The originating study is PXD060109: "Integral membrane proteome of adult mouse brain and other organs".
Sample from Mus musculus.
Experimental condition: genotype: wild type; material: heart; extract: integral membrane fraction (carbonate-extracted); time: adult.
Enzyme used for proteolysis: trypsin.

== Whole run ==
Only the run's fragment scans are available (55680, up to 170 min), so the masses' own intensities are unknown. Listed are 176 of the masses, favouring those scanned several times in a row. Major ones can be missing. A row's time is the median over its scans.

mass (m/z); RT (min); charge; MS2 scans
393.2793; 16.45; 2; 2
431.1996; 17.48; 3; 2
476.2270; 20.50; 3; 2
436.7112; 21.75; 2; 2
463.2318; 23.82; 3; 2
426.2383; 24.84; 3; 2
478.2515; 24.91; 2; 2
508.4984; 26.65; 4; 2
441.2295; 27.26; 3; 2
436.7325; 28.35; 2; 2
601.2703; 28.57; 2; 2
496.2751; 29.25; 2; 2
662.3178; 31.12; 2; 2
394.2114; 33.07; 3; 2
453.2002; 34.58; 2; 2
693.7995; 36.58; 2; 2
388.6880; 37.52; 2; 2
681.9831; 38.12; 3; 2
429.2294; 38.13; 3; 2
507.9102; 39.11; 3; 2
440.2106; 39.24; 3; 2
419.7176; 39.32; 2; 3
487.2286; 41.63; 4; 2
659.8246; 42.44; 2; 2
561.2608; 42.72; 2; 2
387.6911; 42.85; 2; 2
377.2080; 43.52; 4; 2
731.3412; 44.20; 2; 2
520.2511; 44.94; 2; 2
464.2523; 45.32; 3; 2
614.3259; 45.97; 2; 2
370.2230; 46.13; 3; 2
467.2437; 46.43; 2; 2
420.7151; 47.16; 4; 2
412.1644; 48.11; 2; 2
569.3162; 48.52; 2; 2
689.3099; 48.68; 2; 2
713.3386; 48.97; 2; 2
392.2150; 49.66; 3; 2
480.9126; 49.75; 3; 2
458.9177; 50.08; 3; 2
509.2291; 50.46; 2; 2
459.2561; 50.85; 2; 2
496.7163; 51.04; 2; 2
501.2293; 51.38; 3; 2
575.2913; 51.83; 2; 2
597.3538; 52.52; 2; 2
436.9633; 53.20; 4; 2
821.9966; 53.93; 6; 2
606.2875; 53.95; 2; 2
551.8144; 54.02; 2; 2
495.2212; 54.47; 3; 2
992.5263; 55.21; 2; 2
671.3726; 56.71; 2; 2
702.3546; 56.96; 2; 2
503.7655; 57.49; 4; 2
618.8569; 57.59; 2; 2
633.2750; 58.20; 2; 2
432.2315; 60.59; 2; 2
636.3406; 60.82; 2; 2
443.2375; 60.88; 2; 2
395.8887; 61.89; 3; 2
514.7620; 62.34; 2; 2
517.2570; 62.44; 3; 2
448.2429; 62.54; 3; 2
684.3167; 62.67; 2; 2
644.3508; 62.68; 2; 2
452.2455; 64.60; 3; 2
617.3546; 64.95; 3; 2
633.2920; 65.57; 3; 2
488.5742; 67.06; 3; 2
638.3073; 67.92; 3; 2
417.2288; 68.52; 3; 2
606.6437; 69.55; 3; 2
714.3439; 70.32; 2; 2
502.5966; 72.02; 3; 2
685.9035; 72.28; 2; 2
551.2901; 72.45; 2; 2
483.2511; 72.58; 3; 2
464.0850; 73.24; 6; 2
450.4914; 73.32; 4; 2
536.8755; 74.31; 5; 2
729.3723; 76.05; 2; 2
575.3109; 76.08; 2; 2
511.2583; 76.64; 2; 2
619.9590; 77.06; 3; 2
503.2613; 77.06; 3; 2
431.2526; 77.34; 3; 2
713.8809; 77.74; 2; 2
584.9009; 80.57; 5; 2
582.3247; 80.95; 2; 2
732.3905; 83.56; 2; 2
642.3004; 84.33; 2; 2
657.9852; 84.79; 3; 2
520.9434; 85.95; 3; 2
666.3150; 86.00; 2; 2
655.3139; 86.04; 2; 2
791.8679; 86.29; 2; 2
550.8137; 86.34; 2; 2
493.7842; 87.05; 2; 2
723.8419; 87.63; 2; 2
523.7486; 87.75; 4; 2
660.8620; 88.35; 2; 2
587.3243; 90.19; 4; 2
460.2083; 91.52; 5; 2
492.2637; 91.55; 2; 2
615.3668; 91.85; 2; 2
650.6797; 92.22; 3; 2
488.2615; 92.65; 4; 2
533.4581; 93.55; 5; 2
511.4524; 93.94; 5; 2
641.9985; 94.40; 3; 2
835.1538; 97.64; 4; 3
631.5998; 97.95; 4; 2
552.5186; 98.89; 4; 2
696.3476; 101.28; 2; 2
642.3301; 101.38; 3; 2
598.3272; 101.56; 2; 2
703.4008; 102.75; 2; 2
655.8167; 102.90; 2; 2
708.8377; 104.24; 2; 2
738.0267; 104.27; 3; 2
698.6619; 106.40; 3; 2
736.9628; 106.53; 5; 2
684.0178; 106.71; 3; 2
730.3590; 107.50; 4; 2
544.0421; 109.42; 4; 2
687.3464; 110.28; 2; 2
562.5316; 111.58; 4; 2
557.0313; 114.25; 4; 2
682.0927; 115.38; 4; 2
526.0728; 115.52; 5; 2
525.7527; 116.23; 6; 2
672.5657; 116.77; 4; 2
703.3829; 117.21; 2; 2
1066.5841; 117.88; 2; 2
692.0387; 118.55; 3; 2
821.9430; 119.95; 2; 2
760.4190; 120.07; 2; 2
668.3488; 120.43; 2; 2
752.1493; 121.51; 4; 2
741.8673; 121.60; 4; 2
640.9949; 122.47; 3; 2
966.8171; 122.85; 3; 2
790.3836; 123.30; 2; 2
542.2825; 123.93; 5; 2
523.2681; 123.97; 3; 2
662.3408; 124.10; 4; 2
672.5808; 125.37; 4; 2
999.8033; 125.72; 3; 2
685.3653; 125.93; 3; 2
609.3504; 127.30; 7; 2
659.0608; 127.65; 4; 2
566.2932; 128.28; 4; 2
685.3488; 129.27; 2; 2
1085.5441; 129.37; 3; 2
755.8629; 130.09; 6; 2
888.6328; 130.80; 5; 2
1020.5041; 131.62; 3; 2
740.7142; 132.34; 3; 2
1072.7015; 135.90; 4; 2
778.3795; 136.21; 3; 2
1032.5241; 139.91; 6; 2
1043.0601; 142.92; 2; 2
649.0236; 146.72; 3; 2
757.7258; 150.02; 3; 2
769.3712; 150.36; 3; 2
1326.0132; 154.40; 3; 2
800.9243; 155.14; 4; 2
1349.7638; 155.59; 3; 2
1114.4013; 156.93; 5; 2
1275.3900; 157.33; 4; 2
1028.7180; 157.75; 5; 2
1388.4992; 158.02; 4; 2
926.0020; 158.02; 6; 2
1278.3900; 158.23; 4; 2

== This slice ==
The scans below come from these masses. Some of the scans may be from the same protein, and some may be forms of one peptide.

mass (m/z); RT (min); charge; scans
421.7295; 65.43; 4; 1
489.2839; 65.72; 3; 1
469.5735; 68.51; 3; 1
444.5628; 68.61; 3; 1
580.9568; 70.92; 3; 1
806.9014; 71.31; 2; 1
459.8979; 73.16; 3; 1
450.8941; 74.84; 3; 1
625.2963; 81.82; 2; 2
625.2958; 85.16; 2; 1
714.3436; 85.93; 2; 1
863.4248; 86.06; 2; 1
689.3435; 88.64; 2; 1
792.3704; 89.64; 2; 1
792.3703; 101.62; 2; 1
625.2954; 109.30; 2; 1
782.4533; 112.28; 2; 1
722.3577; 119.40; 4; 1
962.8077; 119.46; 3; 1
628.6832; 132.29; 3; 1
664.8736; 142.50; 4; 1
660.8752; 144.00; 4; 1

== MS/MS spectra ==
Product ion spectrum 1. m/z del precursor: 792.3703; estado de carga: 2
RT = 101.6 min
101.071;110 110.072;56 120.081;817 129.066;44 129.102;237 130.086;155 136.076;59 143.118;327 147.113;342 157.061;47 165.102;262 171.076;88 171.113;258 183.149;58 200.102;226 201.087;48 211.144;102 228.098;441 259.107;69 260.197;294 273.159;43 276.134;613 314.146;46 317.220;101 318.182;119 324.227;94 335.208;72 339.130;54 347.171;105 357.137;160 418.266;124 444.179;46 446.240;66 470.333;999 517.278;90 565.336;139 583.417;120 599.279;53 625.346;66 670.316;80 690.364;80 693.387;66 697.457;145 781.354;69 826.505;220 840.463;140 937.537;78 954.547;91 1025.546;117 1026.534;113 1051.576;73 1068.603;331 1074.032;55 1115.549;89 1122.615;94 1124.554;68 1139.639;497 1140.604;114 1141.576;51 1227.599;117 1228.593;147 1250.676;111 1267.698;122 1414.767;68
Fragment assignments: y1 +K at 147.11, y2 +I at 260.20, y3 +G at 317.22, y4 +T at 418.27, y5 +F at 565.34, y6 +Q at 693.39, y7 +F at 840.46, y9 +GQ at 1025.55, y11 +SD at 1227.60, b2 +[+27.9949]-AG at 157.06, b3 +A at 228.10, b4 +E at 357.14, y1-H2O at 129.10, y1-NH3 at 130.09, y12-NH3 2+ at 670.32, b4-H2O at 339.13, a2 at 129.07, a3 at 200.10, imm. Q at 101.07, imm. F at 120.08, y11 M+1 at 1228.59
Proposed sequence: [+27.9949]-AGAESDGQFQFTGIK (85%)

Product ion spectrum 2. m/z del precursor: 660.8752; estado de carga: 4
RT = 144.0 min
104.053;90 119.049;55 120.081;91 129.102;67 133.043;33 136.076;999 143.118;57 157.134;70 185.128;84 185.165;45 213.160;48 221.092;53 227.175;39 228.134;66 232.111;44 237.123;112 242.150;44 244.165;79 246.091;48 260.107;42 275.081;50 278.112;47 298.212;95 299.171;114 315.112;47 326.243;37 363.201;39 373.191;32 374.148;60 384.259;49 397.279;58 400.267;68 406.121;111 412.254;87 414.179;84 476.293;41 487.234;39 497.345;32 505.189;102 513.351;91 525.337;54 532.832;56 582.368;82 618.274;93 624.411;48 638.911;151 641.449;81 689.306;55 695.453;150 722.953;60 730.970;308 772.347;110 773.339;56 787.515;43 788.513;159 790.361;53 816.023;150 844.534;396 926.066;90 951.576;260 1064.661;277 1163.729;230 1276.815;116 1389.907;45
Fragment assignments: y2 +PK at 244.17, y3 +R at 400.27, y4 +L at 513.35, y5 +K at 641.45, y6 +F at 788.51, y7 +Y at 951.58, y7 2+ at 476.29, y8 +L at 1064.66, y8 2+ at 532.83, y9 +V at 1163.73, y9 2+ at 582.37, y10 +L at 1276.82, y10 2+ at 638.91, y11 +L at 1389.91, y11 2+ at 695.45, y12 2+ +A at 730.97, y13 2+ +I at 787.52, y14 2+ +G at 816.02, y15 2+ +G at 844.53, y16 2+ +Y at 926.07, b2 +MN at 246.09, b3 +C[+57.0215] at 406.12, b4 +V at 505.19, b5 +L at 618.27, b6 +A at 689.31, b7 +T at 790.36, y1-H2O at 129.10, b7-H2O at 772.35, b7-NH3 at 773.34, internal LA-CO at 157.13, internal LA at 185.13, internal VL-CO at 185.17, internal VL at 213.16, internal YG at 221.09, internal LL at 227.18, internal GGI at 228.13, internal C[+57.0215]V-CO at 232.11, internal GIA at 242.15, internal C[+57.0215]V at 260.11, internal NC[+57.0215] at 275.08, internal YGG at 278.11, internal IAL at 298.21, internal GGIA at 299.17, internal LLV at 326.24, internal C[+57.0215]VL at 373.19, internal NC[+57.0215]V at 374.15, internal ALLV at 397.28, internal NC[+57.0215]VL at 487.23, imm. M at 104.05, imm. F at 120.08, imm. C(cam) at 133.04, imm. Y at 136.08
Proposed sequence: MNC[+57.0215]VLATYGGIALLVLYFKLRPK (99%)

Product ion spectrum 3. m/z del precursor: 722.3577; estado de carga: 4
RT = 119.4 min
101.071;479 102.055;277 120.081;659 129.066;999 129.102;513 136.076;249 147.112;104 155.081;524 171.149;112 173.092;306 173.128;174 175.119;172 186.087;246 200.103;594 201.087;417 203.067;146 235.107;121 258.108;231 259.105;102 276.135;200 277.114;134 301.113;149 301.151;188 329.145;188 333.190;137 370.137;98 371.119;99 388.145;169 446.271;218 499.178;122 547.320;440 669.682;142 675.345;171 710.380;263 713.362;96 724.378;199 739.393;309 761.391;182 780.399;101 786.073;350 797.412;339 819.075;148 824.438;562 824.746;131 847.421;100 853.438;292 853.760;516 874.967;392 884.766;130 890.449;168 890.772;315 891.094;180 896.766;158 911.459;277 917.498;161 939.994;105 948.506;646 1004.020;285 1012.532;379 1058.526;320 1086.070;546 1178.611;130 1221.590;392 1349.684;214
Fragment assignments: y1 +R at 175.12, y3 +TG at 333.19, y4 +L at 446.27, y5 +T at 547.32, y6 +Y at 710.38, y7 +S at 797.41, y8 +N at 911.46, y9 +F at 1058.53, y10 +Y at 1221.59, y11 +K at 1349.68, y11 2+ at 675.35, y12 2+ +K at 739.39, y14 2+ +GI at 824.44, y15 2+ +T at 874.97, y16 2+ +F at 948.51, y17 2+ +Q at 1012.53, y18 2+ +F at 1086.07, y18 3+ at 724.38, y20 2+ +GQ at 1178.61, y20 3+ at 786.07, y22 3+ +SD at 853.44, b2 +AG at 129.07, b3 +A at 200.10, b4 +E at 329.15, y7-NH3 at 780.40, y16-NH3 2+ at 939.99, y17-NH3 2+ at 1004.02, a2 at 101.07, a4 at 301.15, internal AE-CO at 173.09, internal GQ at 186.09, internal AE at 201.09, internal SD at 203.07, internal GAE at 258.11, internal QF at 276.14, internal DGQ at 301.11, internal SDGQ at 388.15, imm. E at 102.06, imm. F at 120.08, imm. Y at 136.08
Proposed sequence: AGAESDGQFQFTGIKKYFNSYTLTGR (99%)

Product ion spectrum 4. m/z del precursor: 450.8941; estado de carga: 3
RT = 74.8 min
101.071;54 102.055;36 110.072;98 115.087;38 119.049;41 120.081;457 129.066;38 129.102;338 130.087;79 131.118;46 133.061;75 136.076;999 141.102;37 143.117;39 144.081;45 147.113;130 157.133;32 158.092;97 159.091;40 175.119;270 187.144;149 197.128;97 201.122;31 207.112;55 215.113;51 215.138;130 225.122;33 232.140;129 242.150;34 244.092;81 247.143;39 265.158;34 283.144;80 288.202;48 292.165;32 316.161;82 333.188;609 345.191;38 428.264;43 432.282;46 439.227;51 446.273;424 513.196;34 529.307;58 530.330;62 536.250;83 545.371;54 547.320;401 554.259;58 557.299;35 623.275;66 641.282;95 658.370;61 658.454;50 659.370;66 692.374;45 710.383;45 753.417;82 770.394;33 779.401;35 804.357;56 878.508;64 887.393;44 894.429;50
Compared with scan 3, this peptide measures about 1535.74 Da lighter. The peaks in common include scan 3's y1, y3, y4, y5 and y6.
Fragment assignments: y1 +R at 175.12, y2 +G at 232.14, y3 +T at 333.19, y4 +L at 446.27, y5 +T at 547.32, y6 +Y at 710.38, b2 +KY at 292.17, b4 +FN[+0.9840] at 554.26, b6 +SY at 804.36, y1-NH3 at 158.09, y2-NH3 at 215.11, y3-NH3 at 316.16, y4-H2O at 428.26, y5-H2O at 529.31, y5-H2O 2+ at 265.16, y6-H2O at 692.37, y7-H2O at 779.40, y8-H2O at 894.43, b4-H2O at 536.25, b7-H2O at 887.39, internal TL-CO at 187.14, internal TL-H2O at 197.13, internal TL at 215.14, internal YFN[+0.9840]S at 513.20, imm. F at 120.08, imm. Y at 136.08
Proposed sequence: KYFN[+0.9840]SYTLTGR (98%)

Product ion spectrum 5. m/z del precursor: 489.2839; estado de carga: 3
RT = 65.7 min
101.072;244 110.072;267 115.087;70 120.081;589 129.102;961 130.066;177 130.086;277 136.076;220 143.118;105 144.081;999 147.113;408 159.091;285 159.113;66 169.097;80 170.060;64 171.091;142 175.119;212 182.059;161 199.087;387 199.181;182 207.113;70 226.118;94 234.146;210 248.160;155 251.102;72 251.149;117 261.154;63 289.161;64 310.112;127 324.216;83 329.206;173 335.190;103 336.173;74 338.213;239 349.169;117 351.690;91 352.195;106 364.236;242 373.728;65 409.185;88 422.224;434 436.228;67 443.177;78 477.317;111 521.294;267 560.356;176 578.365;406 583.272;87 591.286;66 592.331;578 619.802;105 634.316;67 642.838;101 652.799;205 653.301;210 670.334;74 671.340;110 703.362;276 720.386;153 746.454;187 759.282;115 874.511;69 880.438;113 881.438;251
Fragment assignments: y1 +K at 147.11, y2 +T at 248.16, y3 +S at 335.19, y4 +S at 422.22, y5 +V at 521.29, y5 2+ at 261.15, y6 +A at 592.33, y7 +Q at 720.39, b3 +ILH at 364.24, b4 +L at 477.32, b5 +T at 578.37, b6 2+ +P at 338.21, b7 +A at 746.45, b7 2+ at 373.73, b8 +Q at 874.51, y1-H2O at 129.10, y1-NH3 at 130.09, y7-NH3 at 703.36, y7-H2O 2+ at 351.69, y9-NH3 2+ at 436.23, b5-H2O at 560.36, b6-H2O 2+ at 329.21, a2 at 199.18, internal HLT at 352.20, imm. Q at 101.07, imm. H at 110.07
Proposed sequence: ILHLTPAQAVSSTK (99%)
Likely co-fragmented peptide: GDHVWDGNSFDSK, charge 3, m/z 488.54; its peaks: y2 at 234.15, b3 at 310.11, y3 at 349.17, b4 at 409.19, y5 at 583.27

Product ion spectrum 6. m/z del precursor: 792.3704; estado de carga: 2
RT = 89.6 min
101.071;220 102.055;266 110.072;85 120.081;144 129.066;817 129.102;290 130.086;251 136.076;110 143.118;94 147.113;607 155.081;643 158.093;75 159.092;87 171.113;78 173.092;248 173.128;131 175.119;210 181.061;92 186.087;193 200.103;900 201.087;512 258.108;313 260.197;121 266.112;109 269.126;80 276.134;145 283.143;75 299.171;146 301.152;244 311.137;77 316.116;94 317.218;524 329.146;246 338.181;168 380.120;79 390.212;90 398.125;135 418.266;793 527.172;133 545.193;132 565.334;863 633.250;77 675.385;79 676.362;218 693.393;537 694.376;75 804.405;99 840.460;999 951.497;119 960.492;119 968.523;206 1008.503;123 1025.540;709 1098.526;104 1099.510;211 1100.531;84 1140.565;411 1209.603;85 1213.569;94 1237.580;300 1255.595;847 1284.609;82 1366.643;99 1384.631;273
Same precursor as scan 1, but 12 min earlier. A modification may sit on another residue here, which would move the fragments between the two sites. The peaks in common include scan 1's y1, y2, y3, y4, y5, y6, y7 and y9.
Fragment assignments: y1 +K at 147.11, y2 +I at 260.20, y3 +G at 317.22, y4 +T at 418.27, y5 +F at 565.33, y6 +Q at 693.39, y7 +F at 840.46, y8 +Q at 968.52, y9 +G at 1025.54, y10 +D at 1140.57, y11 +S[+27.9949] at 1255.60, y12 +E at 1384.63, b2 +AG at 129.07, b3 +A at 200.10, b4 +E at 329.15, y1-H2O at 129.10, y1-NH3 at 130.09, y6-H2O at 675.39, y6-NH3 at 676.36, y8-NH3 at 951.50, y11-H2O at 1237.58, b4-H2O at 311.14, a2 at 101.07, a4 at 301.15, internal GI-CO at 143.12, internal GQ-CO at 158.09, internal GI at 171.11, internal AE-CO at 173.09, internal GQ at 186.09, internal AE at 201.09, internal GAE at 258.11, internal QF at 276.13, internal AES[+27.9949] at 316.12, imm. E at 102.06, imm. F at 120.08
Proposed sequence: AGAES[+27.9949]DGQFQFTGIK (90%)

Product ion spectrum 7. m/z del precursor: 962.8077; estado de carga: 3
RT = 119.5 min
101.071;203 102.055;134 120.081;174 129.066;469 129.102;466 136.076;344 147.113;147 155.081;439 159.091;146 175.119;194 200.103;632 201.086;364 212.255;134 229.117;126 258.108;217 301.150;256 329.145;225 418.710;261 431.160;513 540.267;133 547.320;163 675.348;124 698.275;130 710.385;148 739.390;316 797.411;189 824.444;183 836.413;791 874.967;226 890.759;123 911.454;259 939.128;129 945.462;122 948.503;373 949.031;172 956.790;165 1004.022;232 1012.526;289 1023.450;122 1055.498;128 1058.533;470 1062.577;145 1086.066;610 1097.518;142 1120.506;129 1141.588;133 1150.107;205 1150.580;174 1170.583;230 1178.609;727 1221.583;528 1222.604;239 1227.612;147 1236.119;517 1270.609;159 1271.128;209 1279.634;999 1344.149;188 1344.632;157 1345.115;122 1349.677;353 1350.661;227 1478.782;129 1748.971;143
The same neutral mass as scan 3, in a different charge state and at about the same time. The peaks in common include that scan's y11 2+, y12 2+, y14 2+, y15 2+, y16 2+, y17 2+, y18 2+ and y20 2+.
Fragment assignments: y1 +R at 175.12, y5 at 547.32, y6 +Y at 710.39, y7 +S at 797.41, y8 +N at 911.45, y9 +F at 1058.53, y10 +Y at 1221.58, y11 +K at 1349.68, y11 2+ at 675.35, y12 2+ +K at 739.39, y14 2+ +GI at 824.44, y15 2+ +T at 874.97, y16 2+ +F at 948.50, y17 2+ +Q at 1012.53, y18 2+ +F at 1086.07, y19 2+ +Q at 1150.11, y20 2+ +G at 1178.61, y21 2+ +D at 1236.12, y22 2+ +S at 1279.63, y23 2+ +E at 1344.15, y25 3+ +GA at 939.13, b2 +AG at 129.07, b3 +A at 200.10, b4 +E at 329.15, y17-NH3 2+ at 1004.02, y19-NH3 2+ at 1141.59, y21-NH3 2+ at 1227.61, y22-H2O 2+ at 1270.61, y22-NH3 2+ at 1271.13, b8-H2O at 698.28, a2 at 101.07, a4 at 301.15, parent-H2O 3+ at 956.79, internal AE at 201.09, internal GAE at 258.11, imm. E at 102.06, imm. F at 120.08, imm. Y at 136.08
Proposed sequence: AGAESDGQFQFTGIKKYFNSYTLTGR (99%)

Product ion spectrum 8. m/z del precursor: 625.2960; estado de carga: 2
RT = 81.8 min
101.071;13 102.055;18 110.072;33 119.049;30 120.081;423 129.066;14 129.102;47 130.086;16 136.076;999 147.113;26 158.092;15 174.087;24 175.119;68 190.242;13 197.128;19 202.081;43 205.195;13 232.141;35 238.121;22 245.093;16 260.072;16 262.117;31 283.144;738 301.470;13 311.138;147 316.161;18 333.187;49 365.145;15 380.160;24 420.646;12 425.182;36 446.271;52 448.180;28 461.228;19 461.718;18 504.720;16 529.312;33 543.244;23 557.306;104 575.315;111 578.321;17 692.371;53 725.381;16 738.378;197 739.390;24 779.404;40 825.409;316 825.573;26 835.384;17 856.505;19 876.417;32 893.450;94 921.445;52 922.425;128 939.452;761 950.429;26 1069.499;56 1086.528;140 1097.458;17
Relative to scan 3, the neutral mass is about 1636.82 Da lighter. Recurring here: that scan's y1, y3 and y4.
Fragment assignments: y1 +R at 175.12, y2 +G at 232.14, y3 +T at 333.19, y4 +L at 446.27, y5 +T[+27.9949] at 575.32, y6 +Y at 738.38, y7 +S at 825.41, y8 +N at 939.45, y9 +F at 1086.53, b2 +YF at 311.14, b3 +N at 425.18, y1-NH3 at 158.09, y3-NH3 at 316.16, y5-H2O at 557.31, y8-H2O at 921.45, y8-NH3 at 922.43, y8-H2O 2+ at 461.23, y8-NH3 2+ at 461.72, y9-NH3 at 1069.50, a2 at 283.14, internal NS-CO at 174.09, internal NS at 202.08, internal FN at 262.12, internal NSY at 365.15, imm. F at 120.08, imm. Y at 136.08
Proposed sequence: YFNSYT[+27.9949]LTGR (90%)

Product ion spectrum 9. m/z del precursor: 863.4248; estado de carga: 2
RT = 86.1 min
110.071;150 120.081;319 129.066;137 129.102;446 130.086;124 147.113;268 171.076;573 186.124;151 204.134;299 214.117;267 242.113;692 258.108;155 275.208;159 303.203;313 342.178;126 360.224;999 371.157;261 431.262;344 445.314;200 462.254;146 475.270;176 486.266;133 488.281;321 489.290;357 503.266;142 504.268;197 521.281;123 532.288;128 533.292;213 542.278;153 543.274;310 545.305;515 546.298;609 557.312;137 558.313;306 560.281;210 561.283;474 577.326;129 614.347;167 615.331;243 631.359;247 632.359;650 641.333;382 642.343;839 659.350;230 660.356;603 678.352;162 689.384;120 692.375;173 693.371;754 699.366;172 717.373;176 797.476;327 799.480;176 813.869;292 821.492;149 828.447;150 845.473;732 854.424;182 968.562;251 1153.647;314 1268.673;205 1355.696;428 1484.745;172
Fragment assignments: y1 +K at 147.11, y2 +K at 275.21, y4 +GI at 445.31, y7 +QFT at 821.49, y8 +F at 968.56, y10 +GQ at 1153.65, y10 2+ at 577.33, y11 +D at 1268.67, y12 +S at 1355.70, y12 2+ at 678.35, y13 +E at 1484.75, b2 +[+42.0106]-AG at 171.08, b3 +A at 242.11, b4 +E at 371.16, y1-H2O at 129.10, y1-NH3 at 130.09, a3 at 214.12, parent-H2O 2+ at 854.42, internal GAE at 258.11, imm. F at 120.08
Proposed sequence: [+42.0106]-AGAESDGQFQFTGIKK (99%)

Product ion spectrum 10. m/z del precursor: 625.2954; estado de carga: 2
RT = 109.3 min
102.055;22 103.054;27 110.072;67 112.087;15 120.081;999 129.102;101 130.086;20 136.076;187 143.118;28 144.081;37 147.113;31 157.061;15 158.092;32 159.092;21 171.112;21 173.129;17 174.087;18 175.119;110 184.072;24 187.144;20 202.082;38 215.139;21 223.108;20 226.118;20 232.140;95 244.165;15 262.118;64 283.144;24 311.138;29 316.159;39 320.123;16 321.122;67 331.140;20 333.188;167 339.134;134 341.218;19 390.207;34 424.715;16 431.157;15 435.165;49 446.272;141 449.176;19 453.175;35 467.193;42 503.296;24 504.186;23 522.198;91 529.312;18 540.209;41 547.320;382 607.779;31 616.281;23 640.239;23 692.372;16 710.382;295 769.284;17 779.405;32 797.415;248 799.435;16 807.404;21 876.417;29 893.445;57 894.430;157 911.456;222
Same precursor as scan 8, but 27 min later. A modification may sit on another residue here, which would move the fragments between the two sites. The peaks in common include that scan's y1, y2, y3 and y4.
Fragment assignments: y1 +R at 175.12, y2 +G at 232.14, y3 +T at 333.19, y4 +L at 446.27, y5 +T at 547.32, y6 +Y at 710.38, y7 +S at 797.42, y8 +N at 911.46, b2 +[+27.9949]-YF at 339.13, b3 +N at 453.18, b4 +S at 540.21, y1-NH3 at 158.09, y3-NH3 at 316.16, y5-H2O at 529.31, y6-H2O at 692.37, y7-H2O at 779.41, y7-H2O 2+ at 390.21, y8-H2O at 893.45, y8-NH3 at 894.43, b2-H2O at 321.12, b3-H2O at 435.17, b4-H2O at 522.20, a2 at 311.14, internal NS-CO at 174.09, internal NS-H2O at 184.07, internal TL-CO at 187.14, internal NS at 202.08, internal TL at 215.14, internal FN at 262.12, imm. R-NH3 at 112.09, imm. F at 120.08, imm. Y at 136.08
Proposed sequence: [+27.9949]-YFNSYTLTGR (85%)

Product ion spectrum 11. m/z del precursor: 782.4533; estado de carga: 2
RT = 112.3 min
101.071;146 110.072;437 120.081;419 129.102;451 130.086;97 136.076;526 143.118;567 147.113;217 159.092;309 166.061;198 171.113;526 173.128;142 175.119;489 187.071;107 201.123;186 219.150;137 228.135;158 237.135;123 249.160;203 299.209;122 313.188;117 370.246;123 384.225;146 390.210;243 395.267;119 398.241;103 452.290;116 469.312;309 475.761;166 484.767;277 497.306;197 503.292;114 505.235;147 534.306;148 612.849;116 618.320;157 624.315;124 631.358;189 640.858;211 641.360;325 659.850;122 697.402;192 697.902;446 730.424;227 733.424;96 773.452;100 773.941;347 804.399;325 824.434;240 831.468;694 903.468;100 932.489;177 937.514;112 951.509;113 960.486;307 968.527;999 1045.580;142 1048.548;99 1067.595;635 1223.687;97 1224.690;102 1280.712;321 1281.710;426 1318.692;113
Fragment assignments: y1 +R at 175.12, y4 +NTL at 503.29, y5 +Q at 631.36, y6 +V at 730.42, y7 +T at 831.47, y8 +H at 968.53, y8 2+ at 484.77, y9 +V at 1067.60, y9 2+ at 534.31, y11 +GV at 1223.69, y12 +G at 1280.71, y12 2+ at 640.86, y13 2+ +L at 697.40, b2 +GL at 171.11, b5 +LGG at 398.24, b6 +V at 497.31, y8-NH3 at 951.51, y8-H2O 2+ at 475.76, a2 at 143.12, a5 at 370.25, a6 at 469.31, parent-H2O 2+ at 773.45, parent-NH3 2+ at 773.94, internal TV-CO at 173.13, internal TV at 201.12, internal VQ at 228.14, internal VH at 237.14, internal GGVV at 313.19, imm. Q at 101.07, imm. H at 110.07, y12 2+ M+1 at 641.36, y11 M+1 at 1224.69, y12 M+1 at 1281.71
Proposed sequence: GLLGGVVHTVQNTLR (99%)

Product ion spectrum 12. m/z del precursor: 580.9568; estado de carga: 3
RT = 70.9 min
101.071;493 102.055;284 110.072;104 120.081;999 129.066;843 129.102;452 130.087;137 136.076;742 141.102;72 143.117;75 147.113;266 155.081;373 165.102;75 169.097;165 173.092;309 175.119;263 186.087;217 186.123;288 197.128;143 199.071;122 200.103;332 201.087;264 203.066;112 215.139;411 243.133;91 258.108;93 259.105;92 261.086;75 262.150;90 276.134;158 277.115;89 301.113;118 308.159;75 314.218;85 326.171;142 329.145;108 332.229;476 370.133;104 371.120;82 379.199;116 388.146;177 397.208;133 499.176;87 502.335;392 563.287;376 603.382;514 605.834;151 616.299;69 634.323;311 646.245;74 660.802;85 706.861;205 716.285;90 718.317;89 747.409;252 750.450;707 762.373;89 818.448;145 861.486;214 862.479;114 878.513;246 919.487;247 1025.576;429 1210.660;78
Compared with scan 7, this peptide measures about 1145.55 Da lighter. Shared peaks include that scan's b2, b3 and b4. Shifted by that mass, divided by the ion's charge: scan 7's y20 2+ to 605.83 (y10 2+ here), y22 2+ to 706.86 (y12 2+ here).
Fragment assignments: y1 +K at 147.11, y2 +K[+57.0215] at 332.23, y4 +GI at 502.34, y5 +T at 603.38, y6 +F at 750.45, y7 +Q at 878.51, y8 +F at 1025.58, y10 +GQ at 1210.66, y10 2+ at 605.83, y12 2+ +SD at 706.86, b2 +AG at 129.07, b3 +A at 200.10, b4 +E at 329.15, b8 at 716.29, y1-H2O at 129.10, y1-NH3 at 130.09, y2-H2O at 314.22, y7-NH3 at 861.49, y13-H2O 2+ at 762.37, a2 at 101.07, internal AE-CO at 173.09, internal GQ at 186.09, internal AE at 201.09, internal SD at 203.07, internal GAE at 258.11, internal QF at 276.13, internal DGQ at 301.11, internal SDGQ at 388.15, imm. E at 102.06, imm. F at 120.08
Proposed sequence: AGAESDGQFQFTGIK[+57.0215]K (90%)

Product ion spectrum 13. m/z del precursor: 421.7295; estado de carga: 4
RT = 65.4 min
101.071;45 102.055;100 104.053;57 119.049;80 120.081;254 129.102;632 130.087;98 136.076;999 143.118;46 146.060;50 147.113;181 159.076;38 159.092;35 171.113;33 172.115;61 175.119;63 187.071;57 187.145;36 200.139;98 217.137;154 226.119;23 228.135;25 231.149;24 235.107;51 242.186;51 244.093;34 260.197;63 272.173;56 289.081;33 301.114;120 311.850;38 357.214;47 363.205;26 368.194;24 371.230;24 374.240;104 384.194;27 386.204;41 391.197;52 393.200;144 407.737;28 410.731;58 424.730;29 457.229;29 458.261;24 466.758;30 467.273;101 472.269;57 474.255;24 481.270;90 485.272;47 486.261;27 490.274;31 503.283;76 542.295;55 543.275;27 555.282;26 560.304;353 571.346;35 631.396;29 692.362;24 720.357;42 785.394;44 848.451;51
Fragment assignments: y1 +K at 147.11, y2 +I at 260.20, y3 +N at 374.24, y4 +E at 503.28, y5 +G at 560.30, b2 +IK at 242.19, b3 +E at 371.23, b5 +TV at 571.35, b7 2+ +KD at 407.74, b8 2+ +F at 481.27, y1-H2O at 129.10, y1-NH3 at 130.09, y3-NH3 at 357.21, y4-H2O at 485.27, y4-NH3 at 486.26, y5-H2O at 542.30, y5-NH3 at 543.28, internal GE-CO at 159.08, internal GE at 187.07, internal NI-CO at 200.14, internal NI at 228.14, internal EN at 244.09, internal GEN at 301.11, internal KDF at 391.20, internal KETV at 458.26, imm. E at 102.06, imm. F at 120.08, imm. Y at 136.08
Proposed sequence: IKETVKDFYGENIK (99%)

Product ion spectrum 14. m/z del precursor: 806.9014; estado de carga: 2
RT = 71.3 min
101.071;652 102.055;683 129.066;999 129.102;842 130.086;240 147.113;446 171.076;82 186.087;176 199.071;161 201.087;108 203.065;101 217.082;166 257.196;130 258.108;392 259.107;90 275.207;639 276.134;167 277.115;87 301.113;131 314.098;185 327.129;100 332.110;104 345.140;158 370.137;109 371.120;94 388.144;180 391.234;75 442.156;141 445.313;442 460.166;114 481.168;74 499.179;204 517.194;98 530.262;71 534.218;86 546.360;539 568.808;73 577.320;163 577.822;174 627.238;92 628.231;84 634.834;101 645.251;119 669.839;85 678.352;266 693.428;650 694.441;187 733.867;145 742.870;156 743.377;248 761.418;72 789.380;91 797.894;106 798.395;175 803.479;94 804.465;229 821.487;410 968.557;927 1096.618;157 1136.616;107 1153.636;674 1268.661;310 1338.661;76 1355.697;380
Relative to scan 9, the neutral mass is about 113.05 Da lighter. Shared peaks include scan 9's y4, y7, y8, y10, y10 2+, y11, y12 and y12 2+. Moved by the same mass: scan 9's b3 to 129.07 (b2 here), b4 to 258.11 (b3 here).
Fragment assignments: y1 +K at 147.11, y2 +K at 275.21, y4 +GI at 445.31, y5 +T at 546.36, y6 +F at 693.43, y7 +Q at 821.49, y8 +F at 968.56, y9 +Q at 1096.62, y10 +G at 1153.64, y10 2+ at 577.32, y11 +D at 1268.66, y11 2+ at 634.83, y12 +S at 1355.70, y12 2+ at 678.35, y13 2+ +E at 742.87, b2 +GA at 129.07, b3 +E at 258.11, b4 +S at 345.14, b5 +D at 460.17, b7 +GQ at 645.25, y1-H2O at 129.10, y1-NH3 at 130.09, y2-H2O at 257.20, y7-H2O at 803.48, y7-NH3 at 804.47, y10-NH3 at 1136.62, y10-NH3 2+ at 568.81, y12-NH3 at 1338.66, y12-NH3 2+ at 669.84, y13-H2O 2+ at 733.87, b4-H2O at 327.13, b5-H2O at 442.16, b6-H2O at 499.18, b7-H2O at 627.24, a2 at 101.07, parent-H2O 2+ at 797.89, parent-NH3 2+ at 798.40, internal GQ at 186.09, internal ES-H2O at 199.07, internal AE at 201.09, internal SD at 203.07, internal ES at 217.08, internal QF at 276.13, internal DGQ at 301.11, internal ESD-H2O at 314.10, internal ESD at 332.11, internal SDGQ at 388.14, imm. E at 102.06, y10 2+ M+1 at 577.82, y13 2+ M+1 at 743.38
Proposed sequence: GAESDGQFQFTGIKK (99%)

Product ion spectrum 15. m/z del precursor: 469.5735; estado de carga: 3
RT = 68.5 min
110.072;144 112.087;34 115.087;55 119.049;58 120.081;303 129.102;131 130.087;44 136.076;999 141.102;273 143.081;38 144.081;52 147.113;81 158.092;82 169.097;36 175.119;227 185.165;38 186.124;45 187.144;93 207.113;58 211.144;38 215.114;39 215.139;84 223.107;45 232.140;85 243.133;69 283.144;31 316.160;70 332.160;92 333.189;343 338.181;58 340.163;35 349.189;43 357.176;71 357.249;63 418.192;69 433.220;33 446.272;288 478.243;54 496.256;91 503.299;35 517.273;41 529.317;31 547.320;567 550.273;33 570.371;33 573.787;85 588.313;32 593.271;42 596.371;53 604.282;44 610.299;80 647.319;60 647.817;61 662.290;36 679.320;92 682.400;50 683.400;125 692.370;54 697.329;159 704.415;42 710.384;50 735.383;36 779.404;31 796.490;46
Fragment assignments: y1 +R at 175.12, y2 +G at 232.14, y3 +T at 333.19, y4 +L at 446.27, y5 +T at 547.32, y6 +Y at 710.38, b2 +K[+57.0215]Y at 349.19, b3 +F at 496.26, b4 +N at 610.30, b5 +S at 697.33, y1-NH3 at 158.09, y2-NH3 at 215.11, y3-NH3 at 316.16, y6-H2O at 692.37, y7-H2O at 779.40, b2-NH3 at 332.16, b3-H2O at 478.24, b4-NH3 at 593.27, b5-H2O at 679.32, b5-H2O 2+ at 340.16, internal TL-CO at 187.14, internal TL at 215.14, imm. R-NH3 at 112.09, imm. F at 120.08, imm. Y at 136.08
Proposed sequence: K[+57.0215]YFNSYTLTGR (45%); alternatively [+57.0215]-KYFNSYTLTGR (40%)
Too few site-determining ions to place the modification firmly.

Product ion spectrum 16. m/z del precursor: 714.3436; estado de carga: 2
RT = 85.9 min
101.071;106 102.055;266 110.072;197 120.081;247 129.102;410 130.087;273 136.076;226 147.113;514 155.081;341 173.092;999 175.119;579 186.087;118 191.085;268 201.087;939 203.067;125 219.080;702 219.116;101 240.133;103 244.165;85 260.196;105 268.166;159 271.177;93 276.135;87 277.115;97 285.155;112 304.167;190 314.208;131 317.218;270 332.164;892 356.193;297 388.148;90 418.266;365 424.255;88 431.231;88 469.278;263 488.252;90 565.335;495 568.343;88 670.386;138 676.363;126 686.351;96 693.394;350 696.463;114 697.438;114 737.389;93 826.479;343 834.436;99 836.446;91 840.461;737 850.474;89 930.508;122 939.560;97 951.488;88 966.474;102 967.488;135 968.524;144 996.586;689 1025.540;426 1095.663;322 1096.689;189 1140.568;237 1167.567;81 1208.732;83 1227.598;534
Relative to scan 14, this peptide measures about 185.12 Da lighter. Shared peaks include scan 14's y1. Shifted by that mass: scan 14's y4 to 260.20 (y2 here), y10 to 968.52 (y8 here).
Fragment assignments: y1 +K at 147.11, y2 +I at 260.20, y3 +G at 317.22, y4 +T at 418.27, y5 +F at 565.34, y6 +Q at 693.39, y7 +F at 840.46, y8 +Q at 968.52, y9 +G at 1025.54, y10 +D at 1140.57, y11 +S at 1227.60, b2 +AE at 201.09, y1-H2O at 129.10, y1-NH3 at 130.09, y6-NH3 at 676.36, y8-NH3 at 951.49, a2 at 173.09, internal GQ at 186.09, internal SD at 203.07, internal QF at 276.14, internal SDGQ at 388.15, imm. Q at 101.07, imm. E at 102.06, imm. F at 120.08
Proposed sequence: AESDGQFQFTGIK (99%)

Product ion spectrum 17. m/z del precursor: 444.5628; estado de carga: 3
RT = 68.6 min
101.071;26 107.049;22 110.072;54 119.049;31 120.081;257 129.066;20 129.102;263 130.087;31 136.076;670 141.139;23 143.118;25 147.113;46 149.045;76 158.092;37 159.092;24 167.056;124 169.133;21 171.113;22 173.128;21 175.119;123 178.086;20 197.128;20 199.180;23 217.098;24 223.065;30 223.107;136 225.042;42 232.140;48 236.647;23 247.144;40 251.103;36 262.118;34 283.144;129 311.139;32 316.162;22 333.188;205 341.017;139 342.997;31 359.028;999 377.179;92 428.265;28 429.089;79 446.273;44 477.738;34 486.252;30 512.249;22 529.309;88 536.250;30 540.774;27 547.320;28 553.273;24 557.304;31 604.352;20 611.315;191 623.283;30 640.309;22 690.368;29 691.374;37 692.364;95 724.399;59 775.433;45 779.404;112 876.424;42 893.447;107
Fragment assignments: no ion series assigned
Proposed sequence: not identified

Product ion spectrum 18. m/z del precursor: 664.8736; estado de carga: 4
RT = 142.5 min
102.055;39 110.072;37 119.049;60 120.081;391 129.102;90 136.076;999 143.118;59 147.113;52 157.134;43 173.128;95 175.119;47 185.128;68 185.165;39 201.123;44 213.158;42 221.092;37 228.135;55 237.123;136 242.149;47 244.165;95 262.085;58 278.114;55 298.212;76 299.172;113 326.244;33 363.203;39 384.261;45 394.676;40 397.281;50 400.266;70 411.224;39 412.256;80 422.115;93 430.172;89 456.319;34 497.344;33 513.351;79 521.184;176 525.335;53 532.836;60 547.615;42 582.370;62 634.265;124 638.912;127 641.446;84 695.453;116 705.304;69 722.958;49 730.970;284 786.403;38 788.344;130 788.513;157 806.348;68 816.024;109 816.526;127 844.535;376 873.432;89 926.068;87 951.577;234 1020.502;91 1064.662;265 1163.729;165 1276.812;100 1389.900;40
Relative to scan 2, this peptide measures about 15.99 Da heavier. The peaks in common include scan 2's y10, y10 2+, y11, y11 2+, y12 2+, y14 2+, y15 2+ and y16 2+. Moved by the same mass: that scan's b2 to 262.09, b3 to 422.12, b4 to 521.18, b5 to 634.27, b6 to 705.30.
Fragment assignments: y1 +K at 147.11, y2 +P at 244.17, y3 +R at 400.27, y4 +L at 513.35, y5 +K at 641.45, y6 +F at 788.51, y7 +Y at 951.58, y8 +L at 1064.66, y8 2+ at 532.84, y9 +V at 1163.73, y9 2+ at 582.37, y10 +L at 1276.81, y10 2+ at 638.91, y11 +L at 1389.90, y11 2+ at 695.45, y12 2+ +A at 730.97, y14 2+ +GI at 816.02, y15 2+ +G at 844.54, y16 2+ +Y at 926.07, b2 +M[+15.9949]N at 262.09, b3 +C[+57.0215] at 422.12, b4 +V at 521.18, b5 +L at 634.27, b6 +A at 705.30, b7 +T at 806.35, y1-H2O at 129.10, b7-H2O at 788.34, internal LA-CO at 157.13, internal LA at 185.13, internal VL-CO at 185.17, internal VL at 213.16, internal YG at 221.09, internal GGI at 228.14, internal GIA at 242.15, internal YGG at 278.11, internal IAL at 298.21, internal GGIA at 299.17, internal LLV at 326.24, internal ALLV at 397.28, imm. F at 120.08, imm. Y at 136.08, y14 2+ M+1 at 816.53
Proposed sequence: M[+15.9949]NC[+57.0215]VLATYGGIALLVLYFKLRPK (99%)

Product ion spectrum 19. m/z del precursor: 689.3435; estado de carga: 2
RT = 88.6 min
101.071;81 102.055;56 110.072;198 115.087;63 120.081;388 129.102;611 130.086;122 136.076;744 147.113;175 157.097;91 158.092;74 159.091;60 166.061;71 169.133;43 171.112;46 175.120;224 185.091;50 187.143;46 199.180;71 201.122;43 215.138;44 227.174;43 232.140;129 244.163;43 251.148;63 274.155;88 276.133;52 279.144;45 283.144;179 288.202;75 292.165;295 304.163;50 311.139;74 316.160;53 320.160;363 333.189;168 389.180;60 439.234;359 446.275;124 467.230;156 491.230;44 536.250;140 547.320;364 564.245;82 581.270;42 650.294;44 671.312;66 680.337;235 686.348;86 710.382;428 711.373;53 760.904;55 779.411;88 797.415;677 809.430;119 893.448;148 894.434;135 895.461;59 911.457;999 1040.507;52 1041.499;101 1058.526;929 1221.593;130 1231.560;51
Compared with scan 8, the neutral mass is about 128.09 Da heavier. Recurring here: scan 8's y1, y2, y3 and y4.
Fragment assignments: y1 +R at 175.12, y2 +G at 232.14, y3 +T at 333.19, y4 +L at 446.28, y5 +T at 547.32, y6 +Y at 710.38, y7 +S at 797.42, y8 +N at 911.46, y9 +F at 1058.53, y10 +Y at 1221.59, b1 +[+27.9949]-K at 157.10, b2 +Y at 320.16, b3 +F at 467.23, b4 +N at 581.27, y1-NH3 at 158.09, y3-NH3 at 316.16, y7-H2O at 779.41, y8-H2O at 893.45, y8-NH3 at 894.43, y9-H2O at 1040.51, y9-NH3 at 1041.50, b4-NH3 at 564.25, b5-H2O at 650.29, a1 at 129.10, a2 at 292.17, a3 at 439.23, parent-H2O 2+ at 680.34, internal TL-CO at 187.14, internal TL at 215.14, internal YF-CO at 283.14, internal YF at 311.14, imm. F at 120.08, imm. Y at 136.08
Proposed sequence: [+27.9949]-KYFNSYTLTGR (60%); alternatively K[+27.9949]YFNSYTLTGR (25%)
Too few site-determining ions to place the modification firmly.

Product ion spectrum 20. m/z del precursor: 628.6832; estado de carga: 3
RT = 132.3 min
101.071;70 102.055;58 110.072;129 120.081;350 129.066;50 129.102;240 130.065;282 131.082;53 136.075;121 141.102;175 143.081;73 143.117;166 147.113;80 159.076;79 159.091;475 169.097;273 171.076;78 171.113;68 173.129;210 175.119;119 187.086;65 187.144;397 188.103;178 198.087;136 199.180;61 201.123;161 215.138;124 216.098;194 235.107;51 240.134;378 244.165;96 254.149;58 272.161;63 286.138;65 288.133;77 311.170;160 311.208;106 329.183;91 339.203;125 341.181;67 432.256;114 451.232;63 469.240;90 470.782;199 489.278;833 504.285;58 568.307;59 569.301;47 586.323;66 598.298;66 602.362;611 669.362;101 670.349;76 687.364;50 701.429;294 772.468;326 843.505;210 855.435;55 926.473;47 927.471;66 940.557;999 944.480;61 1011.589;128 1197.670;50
Fragment assignments: y1 +R at 175.12, y4 +TVG at 432.26, y5 +G at 489.28, y6 +L at 602.36, y7 +V at 701.43, y8 +A at 772.47, y9 +A at 843.51, y10 +P at 940.56, y10 2+ at 470.78, y11 +A at 1011.59, y12 +W at 1197.67, b2 +NT at 216.10, b3 +I at 329.18, b6 +SAV at 586.32, b7 +T at 687.36, b9 +WA at 944.48, b2-H2O at 198.09, b3-H2O at 311.17, b5-H2O at 469.24, b6-H2O at 568.31, b7-H2O at 669.36, b8-H2O at 855.44, b9-H2O at 926.47, a2 at 188.10, internal SA-CO at 131.08, internal AP-CO at 141.10, internal AA at 143.08, internal AV-CO at 143.12, internal SA at 159.08, internal AP at 169.10, internal AV at 171.11, internal IS-CO at 173.13, internal TI-CO at 187.14, internal IS at 201.12, internal TI at 215.14, internal APA at 240.13, internal ISA-H2O at 254.15, internal ISA at 272.16, internal TW at 288.13, internal PAAV at 339.20, imm. W at 159.09
Proposed sequence: NTISAVTWAPAAVLGTVGR (99%)

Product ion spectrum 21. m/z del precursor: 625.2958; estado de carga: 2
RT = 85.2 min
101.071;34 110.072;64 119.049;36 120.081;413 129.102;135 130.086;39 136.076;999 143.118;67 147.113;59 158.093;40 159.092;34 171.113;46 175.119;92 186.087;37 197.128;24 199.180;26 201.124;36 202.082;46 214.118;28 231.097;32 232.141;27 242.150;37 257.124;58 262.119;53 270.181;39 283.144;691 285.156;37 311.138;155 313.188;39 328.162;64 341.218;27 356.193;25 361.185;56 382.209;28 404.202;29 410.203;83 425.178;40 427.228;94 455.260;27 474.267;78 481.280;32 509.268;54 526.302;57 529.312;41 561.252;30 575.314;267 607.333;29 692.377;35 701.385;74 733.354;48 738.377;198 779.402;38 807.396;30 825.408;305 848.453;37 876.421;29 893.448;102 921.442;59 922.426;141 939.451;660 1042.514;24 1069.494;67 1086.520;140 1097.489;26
The same precursor as scan 8, but 3 min later. A modification may sit on another residue here, which would move the fragments between the two sites. Shared peaks include scan 8's b3, y1, y2, y5, y6, y7, y8 and y9.
Fragment assignments: y1 +R at 175.12, y2 +G at 232.14, y3 +T[+27.9949] at 361.19, y4 +L at 474.27, y5 +T at 575.31, y6 +Y at 738.38, y7 +S at 825.41, y8 +N at 939.45, y9 +F at 1086.52, b2 +YF at 311.14, b3 +N at 425.18, y1-NH3 at 158.09, y7-H2O at 807.40, y7-H2O 2+ at 404.20, y8-H2O at 921.44, y8-NH3 at 922.43, y9-NH3 at 1069.49, a2 at 283.14, internal NS at 202.08, internal FN at 262.12, imm. F at 120.08, imm. Y at 136.08
Proposed sequence: YFNSYTLT[+27.9949]GR (90%)

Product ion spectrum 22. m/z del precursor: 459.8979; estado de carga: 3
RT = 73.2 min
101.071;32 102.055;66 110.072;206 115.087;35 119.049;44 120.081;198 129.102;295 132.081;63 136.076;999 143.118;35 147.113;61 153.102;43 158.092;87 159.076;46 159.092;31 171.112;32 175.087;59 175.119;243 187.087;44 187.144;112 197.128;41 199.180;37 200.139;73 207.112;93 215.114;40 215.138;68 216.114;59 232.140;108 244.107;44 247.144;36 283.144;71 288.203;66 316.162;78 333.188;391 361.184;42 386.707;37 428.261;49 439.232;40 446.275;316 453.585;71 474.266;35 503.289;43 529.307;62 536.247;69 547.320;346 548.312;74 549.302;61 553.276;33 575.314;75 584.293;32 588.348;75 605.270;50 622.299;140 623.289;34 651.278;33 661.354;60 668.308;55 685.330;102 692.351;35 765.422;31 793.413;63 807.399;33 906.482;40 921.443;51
Against scan 8, this peptide measures about 128.09 Da heavier. Recurring here: that scan's y1, y2, y3 and y4. Moved by the same mass: scan 8's b2 to 439.23 (b3 here), b3 to 553.28 (b4 here).
Fragment assignments: y1 +R at 175.12, y2 +G at 232.14, y3 +T at 333.19, y4 +L at 446.28, y5 +T at 547.32, b3 +KYF at 439.23, b4 +N at 553.28, b5 +S[+27.9949] at 668.31, y1-NH3 at 158.09, y2-NH3 at 215.11, y3-NH3 at 316.16, y4-H2O at 428.26, y5-H2O at 529.31, y7-H2O at 807.40, y8-H2O at 921.44, b4-NH3 at 536.25, b5-NH3 at 651.28, internal TG at 159.08, internal TL-CO at 187.14, internal TL-H2O at 197.13, internal TL at 215.14, imm. F at 120.08, imm. Y at 136.08
Proposed sequence: KYFNS[+27.9949]YTLTGR (85%)

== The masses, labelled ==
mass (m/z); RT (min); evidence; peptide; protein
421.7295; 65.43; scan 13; IKETVKDFYGENIK; Aldh3a2
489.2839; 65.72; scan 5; ILHLTPAQAVSSTK; Plin1
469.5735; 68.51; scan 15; K[+57.0215]YFNSYTLTGR (site uncertain); Atp5mk
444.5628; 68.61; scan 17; no label; -
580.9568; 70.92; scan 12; AGAESDGQFQFTGIK[+57.0215]K; Atp5mk
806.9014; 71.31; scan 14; GAESDGQFQFTGIKK; Atp5mk
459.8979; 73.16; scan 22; KYFNS[+27.9949]YTLTGR; Atp5mk
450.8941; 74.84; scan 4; KYFN[+0.9840]SYTLTGR; Atp5mk
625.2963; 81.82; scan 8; YFNSYT[+27.9949]LTGR; Atp5mk
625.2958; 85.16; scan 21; YFNSYTLT[+27.9949]GR; Atp5mk
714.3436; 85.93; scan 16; AESDGQFQFTGIK; Atp5mk
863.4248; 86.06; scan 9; [+42.0106]-AGAESDGQFQFTGIKK; Atp5mk
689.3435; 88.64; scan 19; [+27.9949]-KYFNSYTLTGR (site uncertain); Atp5mk
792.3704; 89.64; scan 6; AGAES[+27.9949]DGQFQFTGIK; Atp5mk
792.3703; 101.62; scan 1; [+27.9949]-AGAESDGQFQFTGIK; Atp5mk
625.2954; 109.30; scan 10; [+27.9949]-YFNSYTLTGR; Atp5mk
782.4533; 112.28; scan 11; GLLGGVVHTVQNTLR; Plin1
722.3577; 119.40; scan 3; AGAESDGQFQFTGIKKYFNSYTLTGR; Atp5mk
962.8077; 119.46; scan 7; AGAESDGQFQFTGIKKYFNSYTLTGR; Atp5mk
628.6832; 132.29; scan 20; NTISAVTWAPAAVLGTVGR; Plin1
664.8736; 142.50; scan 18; M[+15.9949]NC[+57.0215]VLATYGGIALLVLYFKLRPK; Atp5mk
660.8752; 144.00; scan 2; MNC[+57.0215]VLATYGGIALLVLYFKLRPK; Atp5mk

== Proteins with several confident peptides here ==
- Scans 1, 2, 3, 4, 6, 7, 8, 9, 10, 12, 14, 15, 16, 18, 19, 21 and 22: 8 peptides of ATP synthase F(0) complex subunit k, mitochondrial (Atp5mk, Q78IK2). These scans cover residues 2-50 of its 58 residues.
- Scans 5, 11 and 20: 3 peptides of Perilipin-1 (Plin1, Q8CGN5). These scans cover residues 332-379 of its 517 residues.